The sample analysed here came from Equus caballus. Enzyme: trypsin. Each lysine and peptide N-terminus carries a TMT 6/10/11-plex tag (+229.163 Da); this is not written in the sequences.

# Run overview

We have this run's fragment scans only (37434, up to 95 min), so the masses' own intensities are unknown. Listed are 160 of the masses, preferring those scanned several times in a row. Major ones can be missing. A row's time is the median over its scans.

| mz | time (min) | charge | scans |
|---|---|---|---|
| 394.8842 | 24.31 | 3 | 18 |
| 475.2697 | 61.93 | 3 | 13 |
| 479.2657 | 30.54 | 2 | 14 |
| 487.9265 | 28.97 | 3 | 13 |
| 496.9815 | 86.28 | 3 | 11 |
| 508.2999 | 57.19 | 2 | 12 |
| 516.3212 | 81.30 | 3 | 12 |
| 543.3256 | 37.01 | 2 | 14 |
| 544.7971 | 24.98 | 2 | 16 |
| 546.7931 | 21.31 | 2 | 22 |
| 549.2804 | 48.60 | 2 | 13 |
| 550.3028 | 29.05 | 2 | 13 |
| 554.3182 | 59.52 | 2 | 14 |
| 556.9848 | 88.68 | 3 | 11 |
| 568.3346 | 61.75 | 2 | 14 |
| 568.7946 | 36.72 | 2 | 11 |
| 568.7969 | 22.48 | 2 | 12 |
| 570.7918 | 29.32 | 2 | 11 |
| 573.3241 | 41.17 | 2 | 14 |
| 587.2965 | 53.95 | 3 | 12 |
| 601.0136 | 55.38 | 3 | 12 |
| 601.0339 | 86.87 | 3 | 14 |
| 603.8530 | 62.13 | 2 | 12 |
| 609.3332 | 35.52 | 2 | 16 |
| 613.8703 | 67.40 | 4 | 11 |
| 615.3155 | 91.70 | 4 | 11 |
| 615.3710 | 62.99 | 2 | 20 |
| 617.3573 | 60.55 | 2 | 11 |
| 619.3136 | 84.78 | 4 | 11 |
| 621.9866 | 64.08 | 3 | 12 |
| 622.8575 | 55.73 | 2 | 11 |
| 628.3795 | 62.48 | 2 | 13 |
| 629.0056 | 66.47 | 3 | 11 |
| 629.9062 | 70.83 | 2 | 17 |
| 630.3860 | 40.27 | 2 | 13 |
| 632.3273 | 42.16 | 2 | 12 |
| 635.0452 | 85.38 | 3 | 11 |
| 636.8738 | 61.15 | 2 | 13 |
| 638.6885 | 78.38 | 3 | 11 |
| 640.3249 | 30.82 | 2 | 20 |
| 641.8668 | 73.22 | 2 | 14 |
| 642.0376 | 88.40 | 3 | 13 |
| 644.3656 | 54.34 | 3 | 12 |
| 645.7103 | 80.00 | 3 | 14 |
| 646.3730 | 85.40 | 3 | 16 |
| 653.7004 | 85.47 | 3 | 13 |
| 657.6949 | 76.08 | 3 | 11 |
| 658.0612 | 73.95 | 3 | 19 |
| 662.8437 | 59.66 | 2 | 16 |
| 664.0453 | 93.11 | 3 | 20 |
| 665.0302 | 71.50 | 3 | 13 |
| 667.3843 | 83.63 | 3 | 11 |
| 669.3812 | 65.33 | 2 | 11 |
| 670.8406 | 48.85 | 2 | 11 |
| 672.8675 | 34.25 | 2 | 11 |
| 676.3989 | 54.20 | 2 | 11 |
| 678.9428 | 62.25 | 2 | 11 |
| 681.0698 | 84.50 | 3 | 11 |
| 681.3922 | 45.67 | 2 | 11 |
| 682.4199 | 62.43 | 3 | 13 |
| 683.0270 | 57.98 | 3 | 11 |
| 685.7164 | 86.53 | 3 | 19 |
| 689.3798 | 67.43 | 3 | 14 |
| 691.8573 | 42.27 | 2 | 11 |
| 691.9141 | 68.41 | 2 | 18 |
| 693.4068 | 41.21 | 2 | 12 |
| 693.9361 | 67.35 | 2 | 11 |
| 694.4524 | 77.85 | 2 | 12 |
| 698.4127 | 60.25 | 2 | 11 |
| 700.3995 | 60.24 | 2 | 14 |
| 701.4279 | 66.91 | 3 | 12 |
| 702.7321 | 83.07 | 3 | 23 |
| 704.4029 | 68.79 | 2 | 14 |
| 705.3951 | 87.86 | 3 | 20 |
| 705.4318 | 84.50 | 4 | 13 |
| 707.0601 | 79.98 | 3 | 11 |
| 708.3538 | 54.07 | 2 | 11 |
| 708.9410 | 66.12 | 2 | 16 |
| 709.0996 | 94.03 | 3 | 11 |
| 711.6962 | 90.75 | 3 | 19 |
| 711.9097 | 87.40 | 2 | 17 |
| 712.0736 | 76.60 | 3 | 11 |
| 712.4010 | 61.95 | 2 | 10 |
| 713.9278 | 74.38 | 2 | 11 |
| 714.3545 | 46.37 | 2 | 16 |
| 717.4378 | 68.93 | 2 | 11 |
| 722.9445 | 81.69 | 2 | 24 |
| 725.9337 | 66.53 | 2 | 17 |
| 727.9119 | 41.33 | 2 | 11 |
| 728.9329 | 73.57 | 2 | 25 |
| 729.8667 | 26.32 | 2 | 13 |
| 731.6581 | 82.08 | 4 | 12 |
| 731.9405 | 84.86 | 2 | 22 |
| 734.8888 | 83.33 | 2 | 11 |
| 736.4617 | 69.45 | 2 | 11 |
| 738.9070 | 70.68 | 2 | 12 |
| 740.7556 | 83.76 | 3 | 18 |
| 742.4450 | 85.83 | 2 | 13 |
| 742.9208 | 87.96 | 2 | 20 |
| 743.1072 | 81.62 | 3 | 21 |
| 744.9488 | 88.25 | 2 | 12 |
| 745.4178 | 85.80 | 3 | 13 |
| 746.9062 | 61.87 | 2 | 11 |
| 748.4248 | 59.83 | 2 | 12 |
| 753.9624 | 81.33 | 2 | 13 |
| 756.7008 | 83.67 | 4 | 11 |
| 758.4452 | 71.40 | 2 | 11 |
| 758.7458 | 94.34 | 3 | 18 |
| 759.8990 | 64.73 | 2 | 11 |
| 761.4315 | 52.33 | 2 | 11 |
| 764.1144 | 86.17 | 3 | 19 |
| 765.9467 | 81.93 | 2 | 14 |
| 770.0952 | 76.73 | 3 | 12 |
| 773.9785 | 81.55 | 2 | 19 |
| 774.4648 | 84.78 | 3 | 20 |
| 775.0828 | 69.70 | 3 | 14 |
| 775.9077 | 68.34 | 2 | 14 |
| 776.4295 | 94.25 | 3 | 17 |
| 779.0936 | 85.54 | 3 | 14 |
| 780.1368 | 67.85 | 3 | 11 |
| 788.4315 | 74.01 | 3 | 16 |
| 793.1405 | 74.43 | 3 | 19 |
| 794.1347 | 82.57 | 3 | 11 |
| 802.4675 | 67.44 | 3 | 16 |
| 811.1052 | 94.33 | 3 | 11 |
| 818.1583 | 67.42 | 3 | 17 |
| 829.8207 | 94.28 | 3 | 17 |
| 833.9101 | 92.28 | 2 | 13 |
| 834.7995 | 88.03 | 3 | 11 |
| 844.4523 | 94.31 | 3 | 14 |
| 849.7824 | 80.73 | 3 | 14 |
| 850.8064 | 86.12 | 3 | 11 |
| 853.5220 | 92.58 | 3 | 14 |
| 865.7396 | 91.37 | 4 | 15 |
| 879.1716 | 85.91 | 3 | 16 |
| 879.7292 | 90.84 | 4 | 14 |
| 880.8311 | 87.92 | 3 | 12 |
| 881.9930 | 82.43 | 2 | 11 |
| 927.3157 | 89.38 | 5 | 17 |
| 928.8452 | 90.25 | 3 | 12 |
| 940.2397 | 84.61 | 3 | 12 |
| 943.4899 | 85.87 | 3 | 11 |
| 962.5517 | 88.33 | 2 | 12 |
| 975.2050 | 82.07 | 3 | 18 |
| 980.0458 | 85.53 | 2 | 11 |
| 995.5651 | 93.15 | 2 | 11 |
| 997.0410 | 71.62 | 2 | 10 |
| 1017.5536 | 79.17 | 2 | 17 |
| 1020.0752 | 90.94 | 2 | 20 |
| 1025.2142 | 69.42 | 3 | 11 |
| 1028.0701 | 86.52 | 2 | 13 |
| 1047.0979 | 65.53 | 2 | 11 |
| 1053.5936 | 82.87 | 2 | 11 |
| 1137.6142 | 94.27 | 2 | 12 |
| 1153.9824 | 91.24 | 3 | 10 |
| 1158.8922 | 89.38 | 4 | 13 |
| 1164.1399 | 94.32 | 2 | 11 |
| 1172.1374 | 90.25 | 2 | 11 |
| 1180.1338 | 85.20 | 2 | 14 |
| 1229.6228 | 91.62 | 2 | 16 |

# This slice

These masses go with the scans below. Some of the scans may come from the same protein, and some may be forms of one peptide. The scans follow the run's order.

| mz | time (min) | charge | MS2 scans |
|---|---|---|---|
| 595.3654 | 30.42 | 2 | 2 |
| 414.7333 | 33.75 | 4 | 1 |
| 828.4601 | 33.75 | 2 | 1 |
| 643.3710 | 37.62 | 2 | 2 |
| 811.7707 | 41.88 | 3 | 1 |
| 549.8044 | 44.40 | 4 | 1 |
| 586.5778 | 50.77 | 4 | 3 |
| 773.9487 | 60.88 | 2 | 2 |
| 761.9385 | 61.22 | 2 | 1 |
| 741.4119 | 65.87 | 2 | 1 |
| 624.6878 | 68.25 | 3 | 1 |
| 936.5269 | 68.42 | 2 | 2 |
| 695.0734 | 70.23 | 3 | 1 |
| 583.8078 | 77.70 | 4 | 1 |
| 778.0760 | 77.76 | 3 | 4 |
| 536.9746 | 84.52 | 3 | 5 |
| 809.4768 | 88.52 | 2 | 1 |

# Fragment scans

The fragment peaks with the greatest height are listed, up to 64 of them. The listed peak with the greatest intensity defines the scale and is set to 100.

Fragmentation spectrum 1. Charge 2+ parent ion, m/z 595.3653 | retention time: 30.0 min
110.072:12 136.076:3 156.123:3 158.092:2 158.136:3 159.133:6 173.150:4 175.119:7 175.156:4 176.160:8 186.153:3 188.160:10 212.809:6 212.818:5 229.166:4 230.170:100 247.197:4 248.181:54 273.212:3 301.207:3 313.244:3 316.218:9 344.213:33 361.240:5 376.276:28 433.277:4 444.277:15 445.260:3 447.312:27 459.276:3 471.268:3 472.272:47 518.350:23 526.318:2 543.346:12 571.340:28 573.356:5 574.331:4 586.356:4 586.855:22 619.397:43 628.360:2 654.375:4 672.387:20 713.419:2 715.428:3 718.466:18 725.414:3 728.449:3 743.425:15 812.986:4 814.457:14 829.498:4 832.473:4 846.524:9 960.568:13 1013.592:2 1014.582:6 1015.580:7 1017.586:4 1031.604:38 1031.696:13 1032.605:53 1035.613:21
What each peak is: y1 376.276, y2 447.312, y3 518.350, y4 619.397, y5 718.466, y6 846.524, b1 344.213, b2 472.272, b3 571.340, b4 672.387, b5 743.425, b6 814.457, y6-NH3 829.498, b4-H2O 654.375, b5-H2O 725.414, a1 316.218, a2 444.277, a3 543.346, a5 715.428, precursor-NH3²⁺ 586.855, intact tag 230.170
Best candidate: NQVTAAK
Estimated confidence: 99%

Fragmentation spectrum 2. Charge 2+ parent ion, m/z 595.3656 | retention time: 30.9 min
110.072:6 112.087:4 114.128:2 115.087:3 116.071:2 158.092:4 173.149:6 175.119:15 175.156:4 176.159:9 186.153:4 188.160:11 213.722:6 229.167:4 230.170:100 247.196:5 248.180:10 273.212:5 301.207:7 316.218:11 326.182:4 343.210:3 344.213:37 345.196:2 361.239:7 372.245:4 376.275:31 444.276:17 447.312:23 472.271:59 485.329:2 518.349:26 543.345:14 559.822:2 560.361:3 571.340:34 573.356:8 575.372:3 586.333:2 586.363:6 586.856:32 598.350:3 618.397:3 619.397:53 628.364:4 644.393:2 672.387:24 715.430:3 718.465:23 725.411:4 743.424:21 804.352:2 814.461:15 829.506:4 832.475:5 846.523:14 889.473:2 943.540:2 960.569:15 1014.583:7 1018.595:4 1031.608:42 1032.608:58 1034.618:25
The same precursor as scan 1. The peaks in common include scan 1's b5, b6, y1, y2, y3, y4, y5 and y6.
What each peak is: y1 376.275, y2 447.312, y3 518.349, y4 619.397, y5 718.465, y6 846.523, b1 344.213, b2 472.271, b3 571.340, b4 672.387, b5 743.424, b6 814.461, b5-H2O 725.411, a1 316.218, a2 444.276, a3 543.345, a4 644.393, a5 715.430, precursor-H2O²⁺ 586.363, precursor-NH3²⁺ 586.856, intact tag 230.170
Best candidate: NQVTAAK
Estimated confidence: 99%

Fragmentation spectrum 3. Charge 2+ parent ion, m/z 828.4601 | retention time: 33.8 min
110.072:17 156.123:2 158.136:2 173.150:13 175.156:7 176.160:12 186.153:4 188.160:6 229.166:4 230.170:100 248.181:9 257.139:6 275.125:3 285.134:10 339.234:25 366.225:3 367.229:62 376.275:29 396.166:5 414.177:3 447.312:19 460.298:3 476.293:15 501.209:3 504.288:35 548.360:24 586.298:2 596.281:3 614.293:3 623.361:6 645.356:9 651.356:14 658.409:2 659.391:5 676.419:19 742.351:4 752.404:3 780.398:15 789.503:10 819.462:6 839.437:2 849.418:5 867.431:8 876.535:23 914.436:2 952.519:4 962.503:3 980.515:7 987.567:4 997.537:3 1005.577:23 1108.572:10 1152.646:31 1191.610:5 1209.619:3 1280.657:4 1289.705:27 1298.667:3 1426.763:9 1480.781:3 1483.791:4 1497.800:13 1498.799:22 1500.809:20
What each peak is: y1 376.275, y2 447.312, y3 548.360, y4 676.419, y5 789.503, y6 876.535, y7 1005.577, y8 1152.646, y9 1289.705, y9²⁺ 645.356, b1 367.229, b2 504.288, b3 651.356, b4 780.398, b5 867.431, b6 980.515, b7 1108.572, b8 1209.619, b9 1280.657, y4-H2O 658.409, y4-NH3 659.391, y7-H2O 987.567, b5-H2O 849.418, b6-H2O 962.503, b8-H2O 1191.610, a1 339.234, a2 476.293, a3 623.361, a4 752.404, a5 839.437, a6 952.519, precursor-H2O²⁺ 819.462, HF-CO internal 257.139, HF internal 285.134, HFE-H2O internal 396.166, HFE internal 414.177, HFES internal 501.209, immonium H 110.072, intact tag 230.170
Best candidate: HHFESLQTAK
Estimated confidence: 99%

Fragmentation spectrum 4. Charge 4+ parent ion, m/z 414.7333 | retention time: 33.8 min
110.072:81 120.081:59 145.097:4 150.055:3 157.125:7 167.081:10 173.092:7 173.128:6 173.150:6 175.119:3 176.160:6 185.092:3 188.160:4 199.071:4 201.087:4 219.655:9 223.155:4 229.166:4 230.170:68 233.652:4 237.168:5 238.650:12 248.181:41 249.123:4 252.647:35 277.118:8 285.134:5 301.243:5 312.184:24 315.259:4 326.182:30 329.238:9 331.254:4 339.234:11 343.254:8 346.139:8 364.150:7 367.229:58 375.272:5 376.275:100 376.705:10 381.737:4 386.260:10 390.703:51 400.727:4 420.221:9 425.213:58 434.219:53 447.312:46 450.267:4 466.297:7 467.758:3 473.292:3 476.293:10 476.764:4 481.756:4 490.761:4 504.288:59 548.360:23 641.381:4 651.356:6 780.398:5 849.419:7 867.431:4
The same neutral mass as scan 3, at another charge and at about the same time. Shared peaks include that scan's b1, b2, b3, b4, b5, y1, y2 and y3.
What each peak is: y1 376.275, y2 447.312, y3 548.360, b1 367.229, b2 504.288, b2²⁺ 252.647, b3 651.356, b3²⁺ 326.182, b4 780.398, b4²⁺ 390.703, b5 867.431, b5²⁺ 434.219, b6²⁺ 490.761, b5-H2O 849.419, b5-H2O²⁺ 425.213, b6-H2O²⁺ 481.756, a1 339.234, a2 476.293, TA-CO internal 145.097, TA internal 173.092, FE-CO internal 249.123, FE internal 277.118, HF internal 285.134, FES-H2O internal 346.139, FES internal 364.150, immonium H 110.072, immonium F 120.081, intact tag 230.170
Best candidate: HHFESLQTAK
Estimated confidence: 99%

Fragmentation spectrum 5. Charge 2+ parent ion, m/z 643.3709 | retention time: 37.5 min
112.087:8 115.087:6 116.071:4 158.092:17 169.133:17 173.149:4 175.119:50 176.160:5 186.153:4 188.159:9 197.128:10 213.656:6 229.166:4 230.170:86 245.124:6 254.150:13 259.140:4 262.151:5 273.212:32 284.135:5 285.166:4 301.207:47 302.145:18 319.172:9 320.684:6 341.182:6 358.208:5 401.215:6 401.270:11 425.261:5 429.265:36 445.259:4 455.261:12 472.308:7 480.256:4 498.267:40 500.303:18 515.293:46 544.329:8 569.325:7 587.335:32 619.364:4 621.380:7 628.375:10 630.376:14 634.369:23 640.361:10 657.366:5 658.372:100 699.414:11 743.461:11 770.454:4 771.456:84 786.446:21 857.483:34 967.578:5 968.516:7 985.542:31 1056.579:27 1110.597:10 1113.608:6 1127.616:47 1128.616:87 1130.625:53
What each peak is: y1 175.119, y2 262.151, y3 319.172, y5 515.293, y6 628.375, y7 699.414, y8 786.446, y9 857.483, y10 985.542, b1 301.207, b2 429.265, b3 500.303, b4 587.335, b5 658.372, b6 771.456, b8 967.578, y1-NH3 158.092, y2-NH3 245.124, y3-NH3 302.145, y4-NH3 401.215, y5-NH3 498.267, y10-NH3 968.516, b4-H2O 569.325, b5-H2O 640.361, a1 273.212, a2 401.270, a3 472.308, a5 630.376, a6 743.461, precursor-H2O²⁺ 634.369, PV-CO internal 169.133, PV internal 197.128, PVG internal 254.150, PVGS internal 341.182, immonium R-NH3 112.087, intact tag 230.170
Best candidate: AQASAIPVGSR
Estimated confidence: 99%

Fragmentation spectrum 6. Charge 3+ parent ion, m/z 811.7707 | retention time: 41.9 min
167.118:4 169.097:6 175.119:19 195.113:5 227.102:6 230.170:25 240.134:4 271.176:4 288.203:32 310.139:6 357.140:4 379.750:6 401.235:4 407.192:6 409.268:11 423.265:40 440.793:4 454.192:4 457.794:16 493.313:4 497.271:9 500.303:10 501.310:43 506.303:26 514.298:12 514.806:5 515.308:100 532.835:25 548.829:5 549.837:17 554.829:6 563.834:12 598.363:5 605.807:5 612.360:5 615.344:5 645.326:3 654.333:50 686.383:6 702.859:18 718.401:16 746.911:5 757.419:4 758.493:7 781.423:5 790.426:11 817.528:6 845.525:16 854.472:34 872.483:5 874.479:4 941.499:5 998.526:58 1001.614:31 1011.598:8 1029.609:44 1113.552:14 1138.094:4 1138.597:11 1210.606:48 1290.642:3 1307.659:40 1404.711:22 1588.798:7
What each peak is: y1 175.119, y2 288.203, y4 514.298, y5 615.344, y6 686.383, y7 757.419, y8 854.472, y9 941.499, y10 998.526, y11 1113.552, y12 1210.606, y12²⁺ 605.807, y13 1307.659, y13²⁺ 654.333, y14 1404.711, y14²⁺ 702.859, y16 1588.798, b2 401.235, b3 758.493, b3²⁺ 379.750, b4 845.525, b4²⁺ 423.265, b6 1029.609, b6²⁺ 515.308, b7²⁺ 563.834, b8²⁺ 612.360, b10²⁺ 718.401, b11²⁺ 746.911, b12²⁺ 790.426, b14²⁺ 874.479, y2-NH3 271.176, y4-NH3 497.271, y13-NH3 1290.642, y13-H2O²⁺ 645.326, b6-H2O 1011.598, b6-H2O²⁺ 506.303, b7-H2O²⁺ 554.829, b12-H2O²⁺ 781.423, a4 817.528, a6 1001.614, PP-CO internal 167.118, PA internal 169.097, PP internal 195.113, PE internal 227.102, PAA internal 240.134, PPD internal 310.139, PDGS internal 357.140, PPPD internal 407.192, PPDGS internal 454.192, intact tag 230.170
Best candidate: GNKSPSPPPDGSPAATPEIR
Estimated confidence: 99%

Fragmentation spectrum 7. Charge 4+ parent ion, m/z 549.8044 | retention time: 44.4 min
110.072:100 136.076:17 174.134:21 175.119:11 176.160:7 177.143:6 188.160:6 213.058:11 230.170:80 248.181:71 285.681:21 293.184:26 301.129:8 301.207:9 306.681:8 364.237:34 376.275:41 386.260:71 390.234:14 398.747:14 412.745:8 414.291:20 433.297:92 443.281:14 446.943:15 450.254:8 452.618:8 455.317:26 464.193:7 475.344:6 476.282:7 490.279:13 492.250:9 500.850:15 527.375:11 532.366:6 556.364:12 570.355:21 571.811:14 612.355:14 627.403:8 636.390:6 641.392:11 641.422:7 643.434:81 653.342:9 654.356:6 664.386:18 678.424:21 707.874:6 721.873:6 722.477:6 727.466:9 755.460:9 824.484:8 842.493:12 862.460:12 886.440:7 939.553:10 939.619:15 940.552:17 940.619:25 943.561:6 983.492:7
What each peak is: y1 376.275, y2 433.297, y3 570.355, y3²⁺ 285.681, y4 641.392, b1 301.207, b2 414.291, b3 527.375, b4 641.422, b5 755.460, b6 842.493, b7²⁺ 490.279, b8²⁺ 571.811, b9²⁺ 653.342, b10²⁺ 721.873, b6-H2O 824.484, a5 727.466, HYY internal 464.193, immonium H 110.072, immonium Y 136.076, intact tag 230.170
Best candidate: ALLNNSHYYHLAHGK
Estimated confidence: 99%

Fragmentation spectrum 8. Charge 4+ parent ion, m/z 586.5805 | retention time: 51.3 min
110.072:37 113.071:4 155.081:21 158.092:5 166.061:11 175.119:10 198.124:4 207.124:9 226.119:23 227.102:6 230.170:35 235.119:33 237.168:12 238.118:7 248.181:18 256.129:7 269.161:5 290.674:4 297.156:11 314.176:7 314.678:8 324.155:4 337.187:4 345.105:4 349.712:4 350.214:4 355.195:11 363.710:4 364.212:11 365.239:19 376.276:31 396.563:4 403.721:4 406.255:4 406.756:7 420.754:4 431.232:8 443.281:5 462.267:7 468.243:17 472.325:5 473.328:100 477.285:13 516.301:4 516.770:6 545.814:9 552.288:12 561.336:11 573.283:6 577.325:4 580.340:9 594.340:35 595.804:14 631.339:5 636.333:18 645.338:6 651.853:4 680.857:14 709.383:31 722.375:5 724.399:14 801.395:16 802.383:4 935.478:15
What each peak is: y1 376.276, y2 473.328, y2²⁺ 237.168, b2 443.281, b3 580.340, b3²⁺ 290.674, b4 709.383, b4²⁺ 355.195, b5²⁺ 403.721, b6 935.478, b6²⁺ 468.243, b7²⁺ 516.770, b8²⁺ 552.288, b9²⁺ 595.804, b10²⁺ 645.338, b11²⁺ 680.857, b10-H2O²⁺ 636.333, b12-H2O²⁺ 722.375, PG internal 155.081, PGA internal 226.119, EP internal 227.102, PAS-H2O internal 238.118, PAS internal 256.129, PGAA internal 297.156, PEP internal 324.155, immonium H 110.072, intact tag 230.170
Best candidate: VNHEPEPASVATPGAALPK
Estimated confidence: 99%

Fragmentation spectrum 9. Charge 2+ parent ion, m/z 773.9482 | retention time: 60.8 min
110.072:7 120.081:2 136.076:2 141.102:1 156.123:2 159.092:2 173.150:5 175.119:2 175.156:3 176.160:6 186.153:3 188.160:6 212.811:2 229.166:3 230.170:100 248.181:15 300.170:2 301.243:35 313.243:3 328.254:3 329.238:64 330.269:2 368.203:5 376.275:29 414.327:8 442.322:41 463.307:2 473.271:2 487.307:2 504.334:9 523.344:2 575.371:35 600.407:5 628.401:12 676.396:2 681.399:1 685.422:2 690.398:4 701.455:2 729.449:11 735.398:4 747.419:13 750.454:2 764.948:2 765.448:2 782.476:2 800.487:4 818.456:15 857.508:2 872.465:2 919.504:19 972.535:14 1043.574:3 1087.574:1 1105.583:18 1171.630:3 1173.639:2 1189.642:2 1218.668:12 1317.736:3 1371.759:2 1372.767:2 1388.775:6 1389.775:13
What each peak is: y1 376.275, y2 504.334, y3 575.371, y4 690.398, y5 747.419, y6 818.456, y7 919.504, y8 1105.583, y9 1218.668, b1 329.238, b2 442.322, b3 628.401, b4 729.449, b5 800.487, b6 857.508, b7 972.535, b8 1043.574, b9 1171.630, y2-NH3 487.307, y8-H2O 1087.574, b5-H2O 782.476, a1 301.243, a2 414.327, a3 600.407, a4 701.455, precursor-H2O²⁺ 764.948, IW internal 300.170, immonium W 159.092, intact tag 230.170, precursor-H2O²⁺+i 765.448
Best candidate: VIWTAGDAQK
Estimated confidence: 99%

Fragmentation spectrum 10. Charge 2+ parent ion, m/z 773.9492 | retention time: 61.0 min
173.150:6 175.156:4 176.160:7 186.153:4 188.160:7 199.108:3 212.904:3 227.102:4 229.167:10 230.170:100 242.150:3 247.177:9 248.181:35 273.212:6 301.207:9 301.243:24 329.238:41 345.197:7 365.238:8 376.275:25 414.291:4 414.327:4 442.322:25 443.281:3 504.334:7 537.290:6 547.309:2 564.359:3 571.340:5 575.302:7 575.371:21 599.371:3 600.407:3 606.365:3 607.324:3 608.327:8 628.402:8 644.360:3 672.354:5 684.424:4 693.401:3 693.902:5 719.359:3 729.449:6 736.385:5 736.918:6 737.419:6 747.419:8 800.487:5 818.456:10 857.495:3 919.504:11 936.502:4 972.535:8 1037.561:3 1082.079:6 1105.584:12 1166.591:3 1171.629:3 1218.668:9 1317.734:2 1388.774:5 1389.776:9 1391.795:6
The same precursor as scan 9 and at about the same time. Shared peaks include scan 9's y1, y2, y3, y5, y6, y7, y8 and y9.
What each peak is: y1 376.275, y2 504.334, y3 575.371, y5 747.419, y6 818.456, y7 919.504, y8 1105.584, y9 1218.668, b1 329.238, b2 442.322, b3 628.402, b4 729.449, b5 800.487, b7 972.535, b9 1171.629, a1 301.243, a2 414.327, a3 600.407, intact tag 230.170
Best candidate: VIWTAGDAQK
Estimated confidence: 99%

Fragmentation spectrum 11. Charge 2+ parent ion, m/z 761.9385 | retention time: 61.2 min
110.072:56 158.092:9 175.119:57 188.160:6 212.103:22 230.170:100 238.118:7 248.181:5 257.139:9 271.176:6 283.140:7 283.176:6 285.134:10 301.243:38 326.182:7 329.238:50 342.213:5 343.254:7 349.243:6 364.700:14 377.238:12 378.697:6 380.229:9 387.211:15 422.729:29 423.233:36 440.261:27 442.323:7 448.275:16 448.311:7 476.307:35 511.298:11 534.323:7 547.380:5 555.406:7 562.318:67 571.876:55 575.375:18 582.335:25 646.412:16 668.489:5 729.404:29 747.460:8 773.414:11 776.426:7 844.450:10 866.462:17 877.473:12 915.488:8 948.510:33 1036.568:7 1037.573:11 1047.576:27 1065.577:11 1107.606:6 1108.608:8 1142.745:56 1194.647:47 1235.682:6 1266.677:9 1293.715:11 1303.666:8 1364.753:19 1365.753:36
What each peak is: y1 175.119, y8 776.426, y9 877.473, y10 948.510, y11 1047.576, y12 1194.647, b1 329.238, b2 476.307, b3 575.375, b4 646.412, b5 747.460, b9 1065.577, b11 1235.682, y1-NH3 158.092, y2-NH3 271.176, y3-NH3 342.213, a1 301.243, a2 448.311, a3 547.380, a9 1037.573, intact tag 230.170
Best candidate: VFVATSSGSVAIR
Estimated confidence: 99%

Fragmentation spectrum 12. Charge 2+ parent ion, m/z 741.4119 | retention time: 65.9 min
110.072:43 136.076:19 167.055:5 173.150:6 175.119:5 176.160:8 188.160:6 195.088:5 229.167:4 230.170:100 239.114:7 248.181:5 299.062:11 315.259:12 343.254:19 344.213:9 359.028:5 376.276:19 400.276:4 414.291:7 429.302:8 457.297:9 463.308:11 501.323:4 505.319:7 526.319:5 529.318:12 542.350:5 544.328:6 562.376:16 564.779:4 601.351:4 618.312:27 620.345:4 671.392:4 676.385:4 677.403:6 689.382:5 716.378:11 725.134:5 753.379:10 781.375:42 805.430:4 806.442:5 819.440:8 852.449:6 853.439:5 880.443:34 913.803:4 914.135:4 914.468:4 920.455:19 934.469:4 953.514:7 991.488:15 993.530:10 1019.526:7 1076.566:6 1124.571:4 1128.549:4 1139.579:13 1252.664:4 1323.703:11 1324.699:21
What each peak is: y1 376.276, y2 463.308, y3 562.376, y4 677.403, y5 806.442, y6 953.514, y8 1139.579, b1 343.254, b2 400.276, b3 529.318, b4 676.385, b5 805.430, b6 920.455, b7 1019.526, a1 315.259, a3 501.323, intact tag 230.170
Best candidate: LGEFEDVSK
Estimated confidence: 99%

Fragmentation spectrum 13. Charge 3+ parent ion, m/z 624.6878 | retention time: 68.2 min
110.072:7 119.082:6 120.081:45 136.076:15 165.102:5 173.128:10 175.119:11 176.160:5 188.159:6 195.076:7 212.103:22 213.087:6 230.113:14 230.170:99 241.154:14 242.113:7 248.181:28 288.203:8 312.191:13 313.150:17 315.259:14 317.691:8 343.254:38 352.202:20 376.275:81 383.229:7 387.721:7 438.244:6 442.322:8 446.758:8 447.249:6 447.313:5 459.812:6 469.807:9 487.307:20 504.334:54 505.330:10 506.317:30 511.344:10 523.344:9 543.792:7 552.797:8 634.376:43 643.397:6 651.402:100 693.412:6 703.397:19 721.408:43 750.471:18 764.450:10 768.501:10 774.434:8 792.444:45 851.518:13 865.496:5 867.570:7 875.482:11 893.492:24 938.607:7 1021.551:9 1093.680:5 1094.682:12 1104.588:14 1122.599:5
What each peak is: y1 376.275, y2 504.334, y3 651.402, y4 750.471, y5 851.518, b1 343.254, b2 506.317, b3 634.376, b4 721.408, b5 792.444, b6 893.492, b7 1021.551, b8 1122.599, y2-NH3 487.307, y3-NH3²⁺ 317.691, b4-H2O 703.397, b5-H2O 774.434, b6-H2O 875.482, b8-H2O 1104.588, a1 315.259, a4 693.412, a5 764.450, a6 865.496, TQ-H2O internal 212.103, TQ internal 230.113, immonium F 120.081, immonium Y 136.076, intact tag 230.170, y2+i 505.330
Best candidate: LYQSATQTVFQK
Estimated confidence: 99%

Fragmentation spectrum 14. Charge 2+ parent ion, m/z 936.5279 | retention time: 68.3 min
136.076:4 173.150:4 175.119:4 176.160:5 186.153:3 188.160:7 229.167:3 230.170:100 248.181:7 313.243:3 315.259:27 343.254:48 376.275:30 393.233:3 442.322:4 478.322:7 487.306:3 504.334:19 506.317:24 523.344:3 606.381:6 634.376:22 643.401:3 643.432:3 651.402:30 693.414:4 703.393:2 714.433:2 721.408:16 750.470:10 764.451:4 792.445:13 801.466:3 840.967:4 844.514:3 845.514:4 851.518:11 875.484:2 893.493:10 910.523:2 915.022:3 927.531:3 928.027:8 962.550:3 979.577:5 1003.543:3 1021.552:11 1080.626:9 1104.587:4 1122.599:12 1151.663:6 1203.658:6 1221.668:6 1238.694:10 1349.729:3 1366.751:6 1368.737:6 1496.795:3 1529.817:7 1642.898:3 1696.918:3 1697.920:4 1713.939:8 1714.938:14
The same neutral mass as scan 13, at another charge and at about the same time. The peaks in common include that scan's b6, b7, b8, y1, y2, y3, y4 and y5.
What each peak is: y1 376.275, y2 504.334, y3 651.402, y4 750.470, y5 851.518, y6 979.577, y7 1080.626, y8 1151.663, y9 1238.694, y10 1366.751, y11 1529.817, b1 343.254, b2 506.317, b3 634.376, b4 721.408, b5 792.445, b6 893.493, b7 1021.552, b8 1122.599, b9 1221.668, b10 1368.737, b11 1496.795, y2-NH3 487.306, y6-NH3 962.550, y10-NH3 1349.729, b4-H2O 703.393, b6-H2O 875.484, b7-H2O 1003.543, b8-H2O 1104.587, b9-H2O 1203.658, a1 315.259, a2 478.322, a3 606.381, a4 693.414, a5 764.451, precursor-H2O²⁺ 927.531, precursor-NH3²⁺ 928.027, immonium Y 136.076, intact tag 230.170
Best candidate: LYQSATQTVFQK
Estimated confidence: 99%

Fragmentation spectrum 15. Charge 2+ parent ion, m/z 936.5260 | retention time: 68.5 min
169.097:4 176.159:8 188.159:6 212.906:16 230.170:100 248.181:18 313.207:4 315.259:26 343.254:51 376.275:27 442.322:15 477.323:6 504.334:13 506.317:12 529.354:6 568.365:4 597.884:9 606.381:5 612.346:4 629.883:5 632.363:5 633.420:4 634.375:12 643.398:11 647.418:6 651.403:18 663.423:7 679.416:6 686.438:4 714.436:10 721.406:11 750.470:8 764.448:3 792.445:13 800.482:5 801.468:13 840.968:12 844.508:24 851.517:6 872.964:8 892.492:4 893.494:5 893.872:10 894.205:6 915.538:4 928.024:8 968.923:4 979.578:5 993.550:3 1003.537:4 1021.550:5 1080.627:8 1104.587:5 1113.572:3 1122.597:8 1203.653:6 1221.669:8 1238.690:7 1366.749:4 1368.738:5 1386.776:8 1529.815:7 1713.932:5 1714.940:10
The same precursor as scan 14 and at about the same time. Recurring here: scan 14's y3, y4, y5, y6, y7, y9, y10 and y11.
What each peak is: y1 376.275, y2 504.334, y3 651.403, y4 750.470, y5 851.517, y6 979.578, y7 1080.627, y9 1238.690, y10 1366.749, y11 1529.815, b1 343.254, b2 506.317, b3 634.375, b4 721.406, b5 792.445, b6 893.494, b7 1021.550, b8 1122.597, b9 1221.669, b10 1368.738, b7-H2O 1003.537, b8-H2O 1104.587, b9-H2O 1203.653, a1 315.259, a3 606.381, a5 764.448, a7 993.550, precursor-NH3²⁺ 928.024, intact tag 230.170
Best candidate: LYQSATQTVFQK
Estimated confidence: 99%

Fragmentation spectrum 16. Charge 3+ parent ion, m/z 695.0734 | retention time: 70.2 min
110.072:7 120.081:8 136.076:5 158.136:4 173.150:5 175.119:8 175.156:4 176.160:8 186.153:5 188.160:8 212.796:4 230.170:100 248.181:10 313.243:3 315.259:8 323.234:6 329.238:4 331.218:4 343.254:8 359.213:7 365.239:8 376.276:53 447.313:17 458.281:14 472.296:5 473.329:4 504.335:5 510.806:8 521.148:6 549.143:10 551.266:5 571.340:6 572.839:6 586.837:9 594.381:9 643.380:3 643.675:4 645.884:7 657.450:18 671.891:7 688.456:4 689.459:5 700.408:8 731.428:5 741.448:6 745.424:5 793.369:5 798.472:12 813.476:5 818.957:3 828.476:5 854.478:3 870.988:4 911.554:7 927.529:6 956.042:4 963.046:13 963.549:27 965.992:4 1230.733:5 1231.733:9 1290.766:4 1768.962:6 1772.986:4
What each peak is: y1 376.276, y2 447.313, y3 594.381, y4 741.448, y5 798.472, y6 911.554, y10²⁺ 813.476, y11²⁺ 870.988, b1 343.254, b2 458.281, b6²⁺ 586.837, b7²⁺ 643.380, b8²⁺ 671.891, b9²⁺ 745.424, b10²⁺ 818.957, b11²⁺ 854.478, a1 315.259, immonium F 120.081, intact tag 230.170
Best candidate: LDNNKELGFFAK
Estimated confidence: 99%

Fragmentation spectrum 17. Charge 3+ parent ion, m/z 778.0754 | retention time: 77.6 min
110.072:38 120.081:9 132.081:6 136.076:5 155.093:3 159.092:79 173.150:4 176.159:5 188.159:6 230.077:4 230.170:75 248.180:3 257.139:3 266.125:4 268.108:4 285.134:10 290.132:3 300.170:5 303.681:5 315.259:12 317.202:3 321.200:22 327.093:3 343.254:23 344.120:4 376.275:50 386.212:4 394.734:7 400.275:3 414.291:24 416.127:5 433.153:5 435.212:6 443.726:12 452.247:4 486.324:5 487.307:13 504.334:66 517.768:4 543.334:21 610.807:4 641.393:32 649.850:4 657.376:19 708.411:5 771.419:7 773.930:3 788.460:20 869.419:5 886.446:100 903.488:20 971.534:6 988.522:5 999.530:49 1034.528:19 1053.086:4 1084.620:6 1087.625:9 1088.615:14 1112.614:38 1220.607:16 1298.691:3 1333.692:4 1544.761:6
What each peak is: y1 376.275, y2 504.334, y3 641.393, y3²⁺ 321.200, y4 788.460, y4²⁺ 394.734, y5 903.488, y5²⁺ 452.247, y6 1034.528, y6²⁺ 517.768, y7 1220.607, y7²⁺ 610.807, y8 1333.692, b1 343.254, b2 414.291, b3 543.334, b4 657.376, b5 771.419, b6 886.446, b7 999.530, b8 1112.614, b9 1298.691, b11 1544.761, y2-H2O 486.324, y2-NH3 487.307, b6-NH3 869.419, a1 315.259, a7 971.534, a8 1084.620, ND internal 230.077, FH-CO internal 257.139, HQ internal 266.125, FH internal 285.134, LW internal 300.170, NND internal 344.120, WMD internal 433.153, immonium H 110.072, immonium F 120.081, immonium W 159.092, intact tag 230.170
Best candidate: IAENNDLLWMDFHQK
Estimated confidence: 99%

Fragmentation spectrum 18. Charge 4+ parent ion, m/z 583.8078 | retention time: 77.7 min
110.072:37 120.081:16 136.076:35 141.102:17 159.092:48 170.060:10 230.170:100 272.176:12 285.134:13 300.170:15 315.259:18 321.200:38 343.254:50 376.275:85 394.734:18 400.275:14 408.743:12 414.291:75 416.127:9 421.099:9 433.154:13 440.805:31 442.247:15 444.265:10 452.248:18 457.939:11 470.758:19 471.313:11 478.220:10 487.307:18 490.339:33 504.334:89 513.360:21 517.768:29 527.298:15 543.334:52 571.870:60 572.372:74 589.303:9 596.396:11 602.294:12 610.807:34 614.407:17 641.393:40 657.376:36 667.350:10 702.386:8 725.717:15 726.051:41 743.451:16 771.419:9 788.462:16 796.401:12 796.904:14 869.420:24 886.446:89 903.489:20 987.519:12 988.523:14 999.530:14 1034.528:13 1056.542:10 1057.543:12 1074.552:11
Same neutral mass as scan 17, at another charge and at about the same time. Recurring here: scan 17's y3²⁺, y4, y4²⁺, y5, y5²⁺, y6, y6²⁺ and y7²⁺.
What each peak is: y1 376.275, y2 504.334, y3 641.393, y3²⁺ 321.200, y4 788.462, y4²⁺ 394.734, y5 903.489, y5²⁺ 452.248, y6 1034.528, y6²⁺ 517.768, y7²⁺ 610.807, y8²⁺ 667.350, b1 343.254, b2 414.291, b3 543.334, b4 657.376, b5 771.419, b6 886.446, b7 999.530, y2-NH3 487.307, y7-NH3²⁺ 602.294, b6-NH3 869.420, a1 315.259, LW-CO internal 272.176, FH internal 285.134, LW internal 300.170, WMD internal 433.154, immonium H 110.072, immonium F 120.081, immonium W 159.092, intact tag 230.170
Best candidate: IAENNDLLWMDFHQK
Estimated confidence: 99%

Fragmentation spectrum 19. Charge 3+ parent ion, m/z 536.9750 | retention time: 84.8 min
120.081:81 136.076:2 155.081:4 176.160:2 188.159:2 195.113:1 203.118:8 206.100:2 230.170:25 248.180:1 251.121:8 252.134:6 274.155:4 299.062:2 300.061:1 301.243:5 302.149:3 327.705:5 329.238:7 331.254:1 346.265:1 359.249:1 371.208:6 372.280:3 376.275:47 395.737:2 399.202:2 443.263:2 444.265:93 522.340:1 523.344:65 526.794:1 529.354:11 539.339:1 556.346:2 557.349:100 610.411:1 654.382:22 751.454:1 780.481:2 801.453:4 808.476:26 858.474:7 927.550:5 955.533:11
What each peak is: y1 376.275, y2 523.344, y4 801.453, y5 858.474, y7²⁺ 526.794, b1 329.238, b2 444.265, b3 557.349, b5 751.454, b6 808.476, y1-NH3 359.249, b3-H2O 539.339, a1 301.243, a3 529.354, a6 780.481, PG internal 155.081, PP internal 195.113, PPG internal 252.134, PGF internal 302.149, PPGF internal 399.202, immonium F 120.081, intact tag 230.170
Best candidate: VDLPPGFMFK
Estimated confidence: 99%

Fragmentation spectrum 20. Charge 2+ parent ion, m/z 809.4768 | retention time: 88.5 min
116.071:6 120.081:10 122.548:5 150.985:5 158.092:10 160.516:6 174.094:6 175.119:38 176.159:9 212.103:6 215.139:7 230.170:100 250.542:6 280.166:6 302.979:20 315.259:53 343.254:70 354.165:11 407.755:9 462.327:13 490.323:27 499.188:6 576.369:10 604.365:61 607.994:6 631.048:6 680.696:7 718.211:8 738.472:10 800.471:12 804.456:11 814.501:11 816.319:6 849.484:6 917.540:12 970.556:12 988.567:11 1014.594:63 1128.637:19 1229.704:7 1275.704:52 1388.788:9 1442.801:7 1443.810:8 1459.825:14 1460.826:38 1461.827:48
What each peak is: y1 175.119, y7 804.456, y8 917.540, y9 1014.594, y10 1128.637, y11 1275.704, b1 343.254, b2 490.323, b3 604.365, b5 814.501, b7 988.567, b9 1229.704, y1-NH3 158.092, b7-H2O 970.556, a1 315.259, a2 462.327, a3 576.369, precursor-H2O²⁺ 800.471, NP internal 212.103, TL internal 215.139, immonium F 120.081, intact tag 230.170
Best candidate: LFNPLSSLQTLR
Estimated confidence: 99%

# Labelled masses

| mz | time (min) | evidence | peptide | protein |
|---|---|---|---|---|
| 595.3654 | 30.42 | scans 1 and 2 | NQVTAAK | DLD |
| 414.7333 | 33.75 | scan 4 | HHFESLQTAK | BIN1 |
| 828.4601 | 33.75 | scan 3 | HHFESLQTAK | BIN1 |
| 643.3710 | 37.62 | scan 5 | AQASAIPVGSR | TBCB |
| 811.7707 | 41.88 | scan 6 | GNKSPSPPPDGSPAATPEIR | BIN1 |
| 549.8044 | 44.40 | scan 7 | ALLNNSHYYHLAHGK | DLD |
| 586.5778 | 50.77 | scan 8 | VNHEPEPASVATPGAALPK | BIN1 |
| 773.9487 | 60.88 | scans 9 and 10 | VIWTAGDAQK | RABGGTA |
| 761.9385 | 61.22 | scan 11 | VFVATSSGSVAIR | SH3BGR |
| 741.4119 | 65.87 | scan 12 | LGEFEDVSK | TBCB |
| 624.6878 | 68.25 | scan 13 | LYQSATQTVFQK | RABGGTA |
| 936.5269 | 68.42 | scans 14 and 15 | LYQSATQTVFQK | RABGGTA |
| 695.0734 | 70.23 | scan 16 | LDNNKELGFFAK | IDH1 |
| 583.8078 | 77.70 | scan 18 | IAENNDLLWMDFHQK | BIN1 |
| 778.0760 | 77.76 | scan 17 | IAENNDLLWMDFHQK | BIN1 |
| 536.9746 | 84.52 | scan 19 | VDLPPGFMFK | BIN1 |
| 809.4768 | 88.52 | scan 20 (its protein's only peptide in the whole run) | LFNPLSSLQTLR | CPN2 (rests on one peptide) |

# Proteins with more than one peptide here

- Scans 1, 2 and 7: 2 peptides of Dihydrolipoyl dehydrogenase (DLD, F6U3F1). These scans cover residues 90-104 and 160-166 of its 509 residues.
- Scans 3, 4, 6, 8, 17, 18 and 19: 5 peptides of Bridging integrator 1 (BIN1, A0A3Q2IC97). These scans cover residues 107-121, 159-168, 281-319 and 381-390 of its 459 residues.
- Scans 5 and 12: 2 peptides of Tubulin folding cofactor B (TBCB, A0A9L0S381). These scans cover residues 149-157 and 208-218 of its 298 residues.
- Scans 9, 10, 13, 14 and 15: 2 peptides of Geranylgeranyl transferase type-2 subunit alpha (RABGGTA, F6WEB8). These scans cover residues 27-38 and 318-327 of its 574 residues.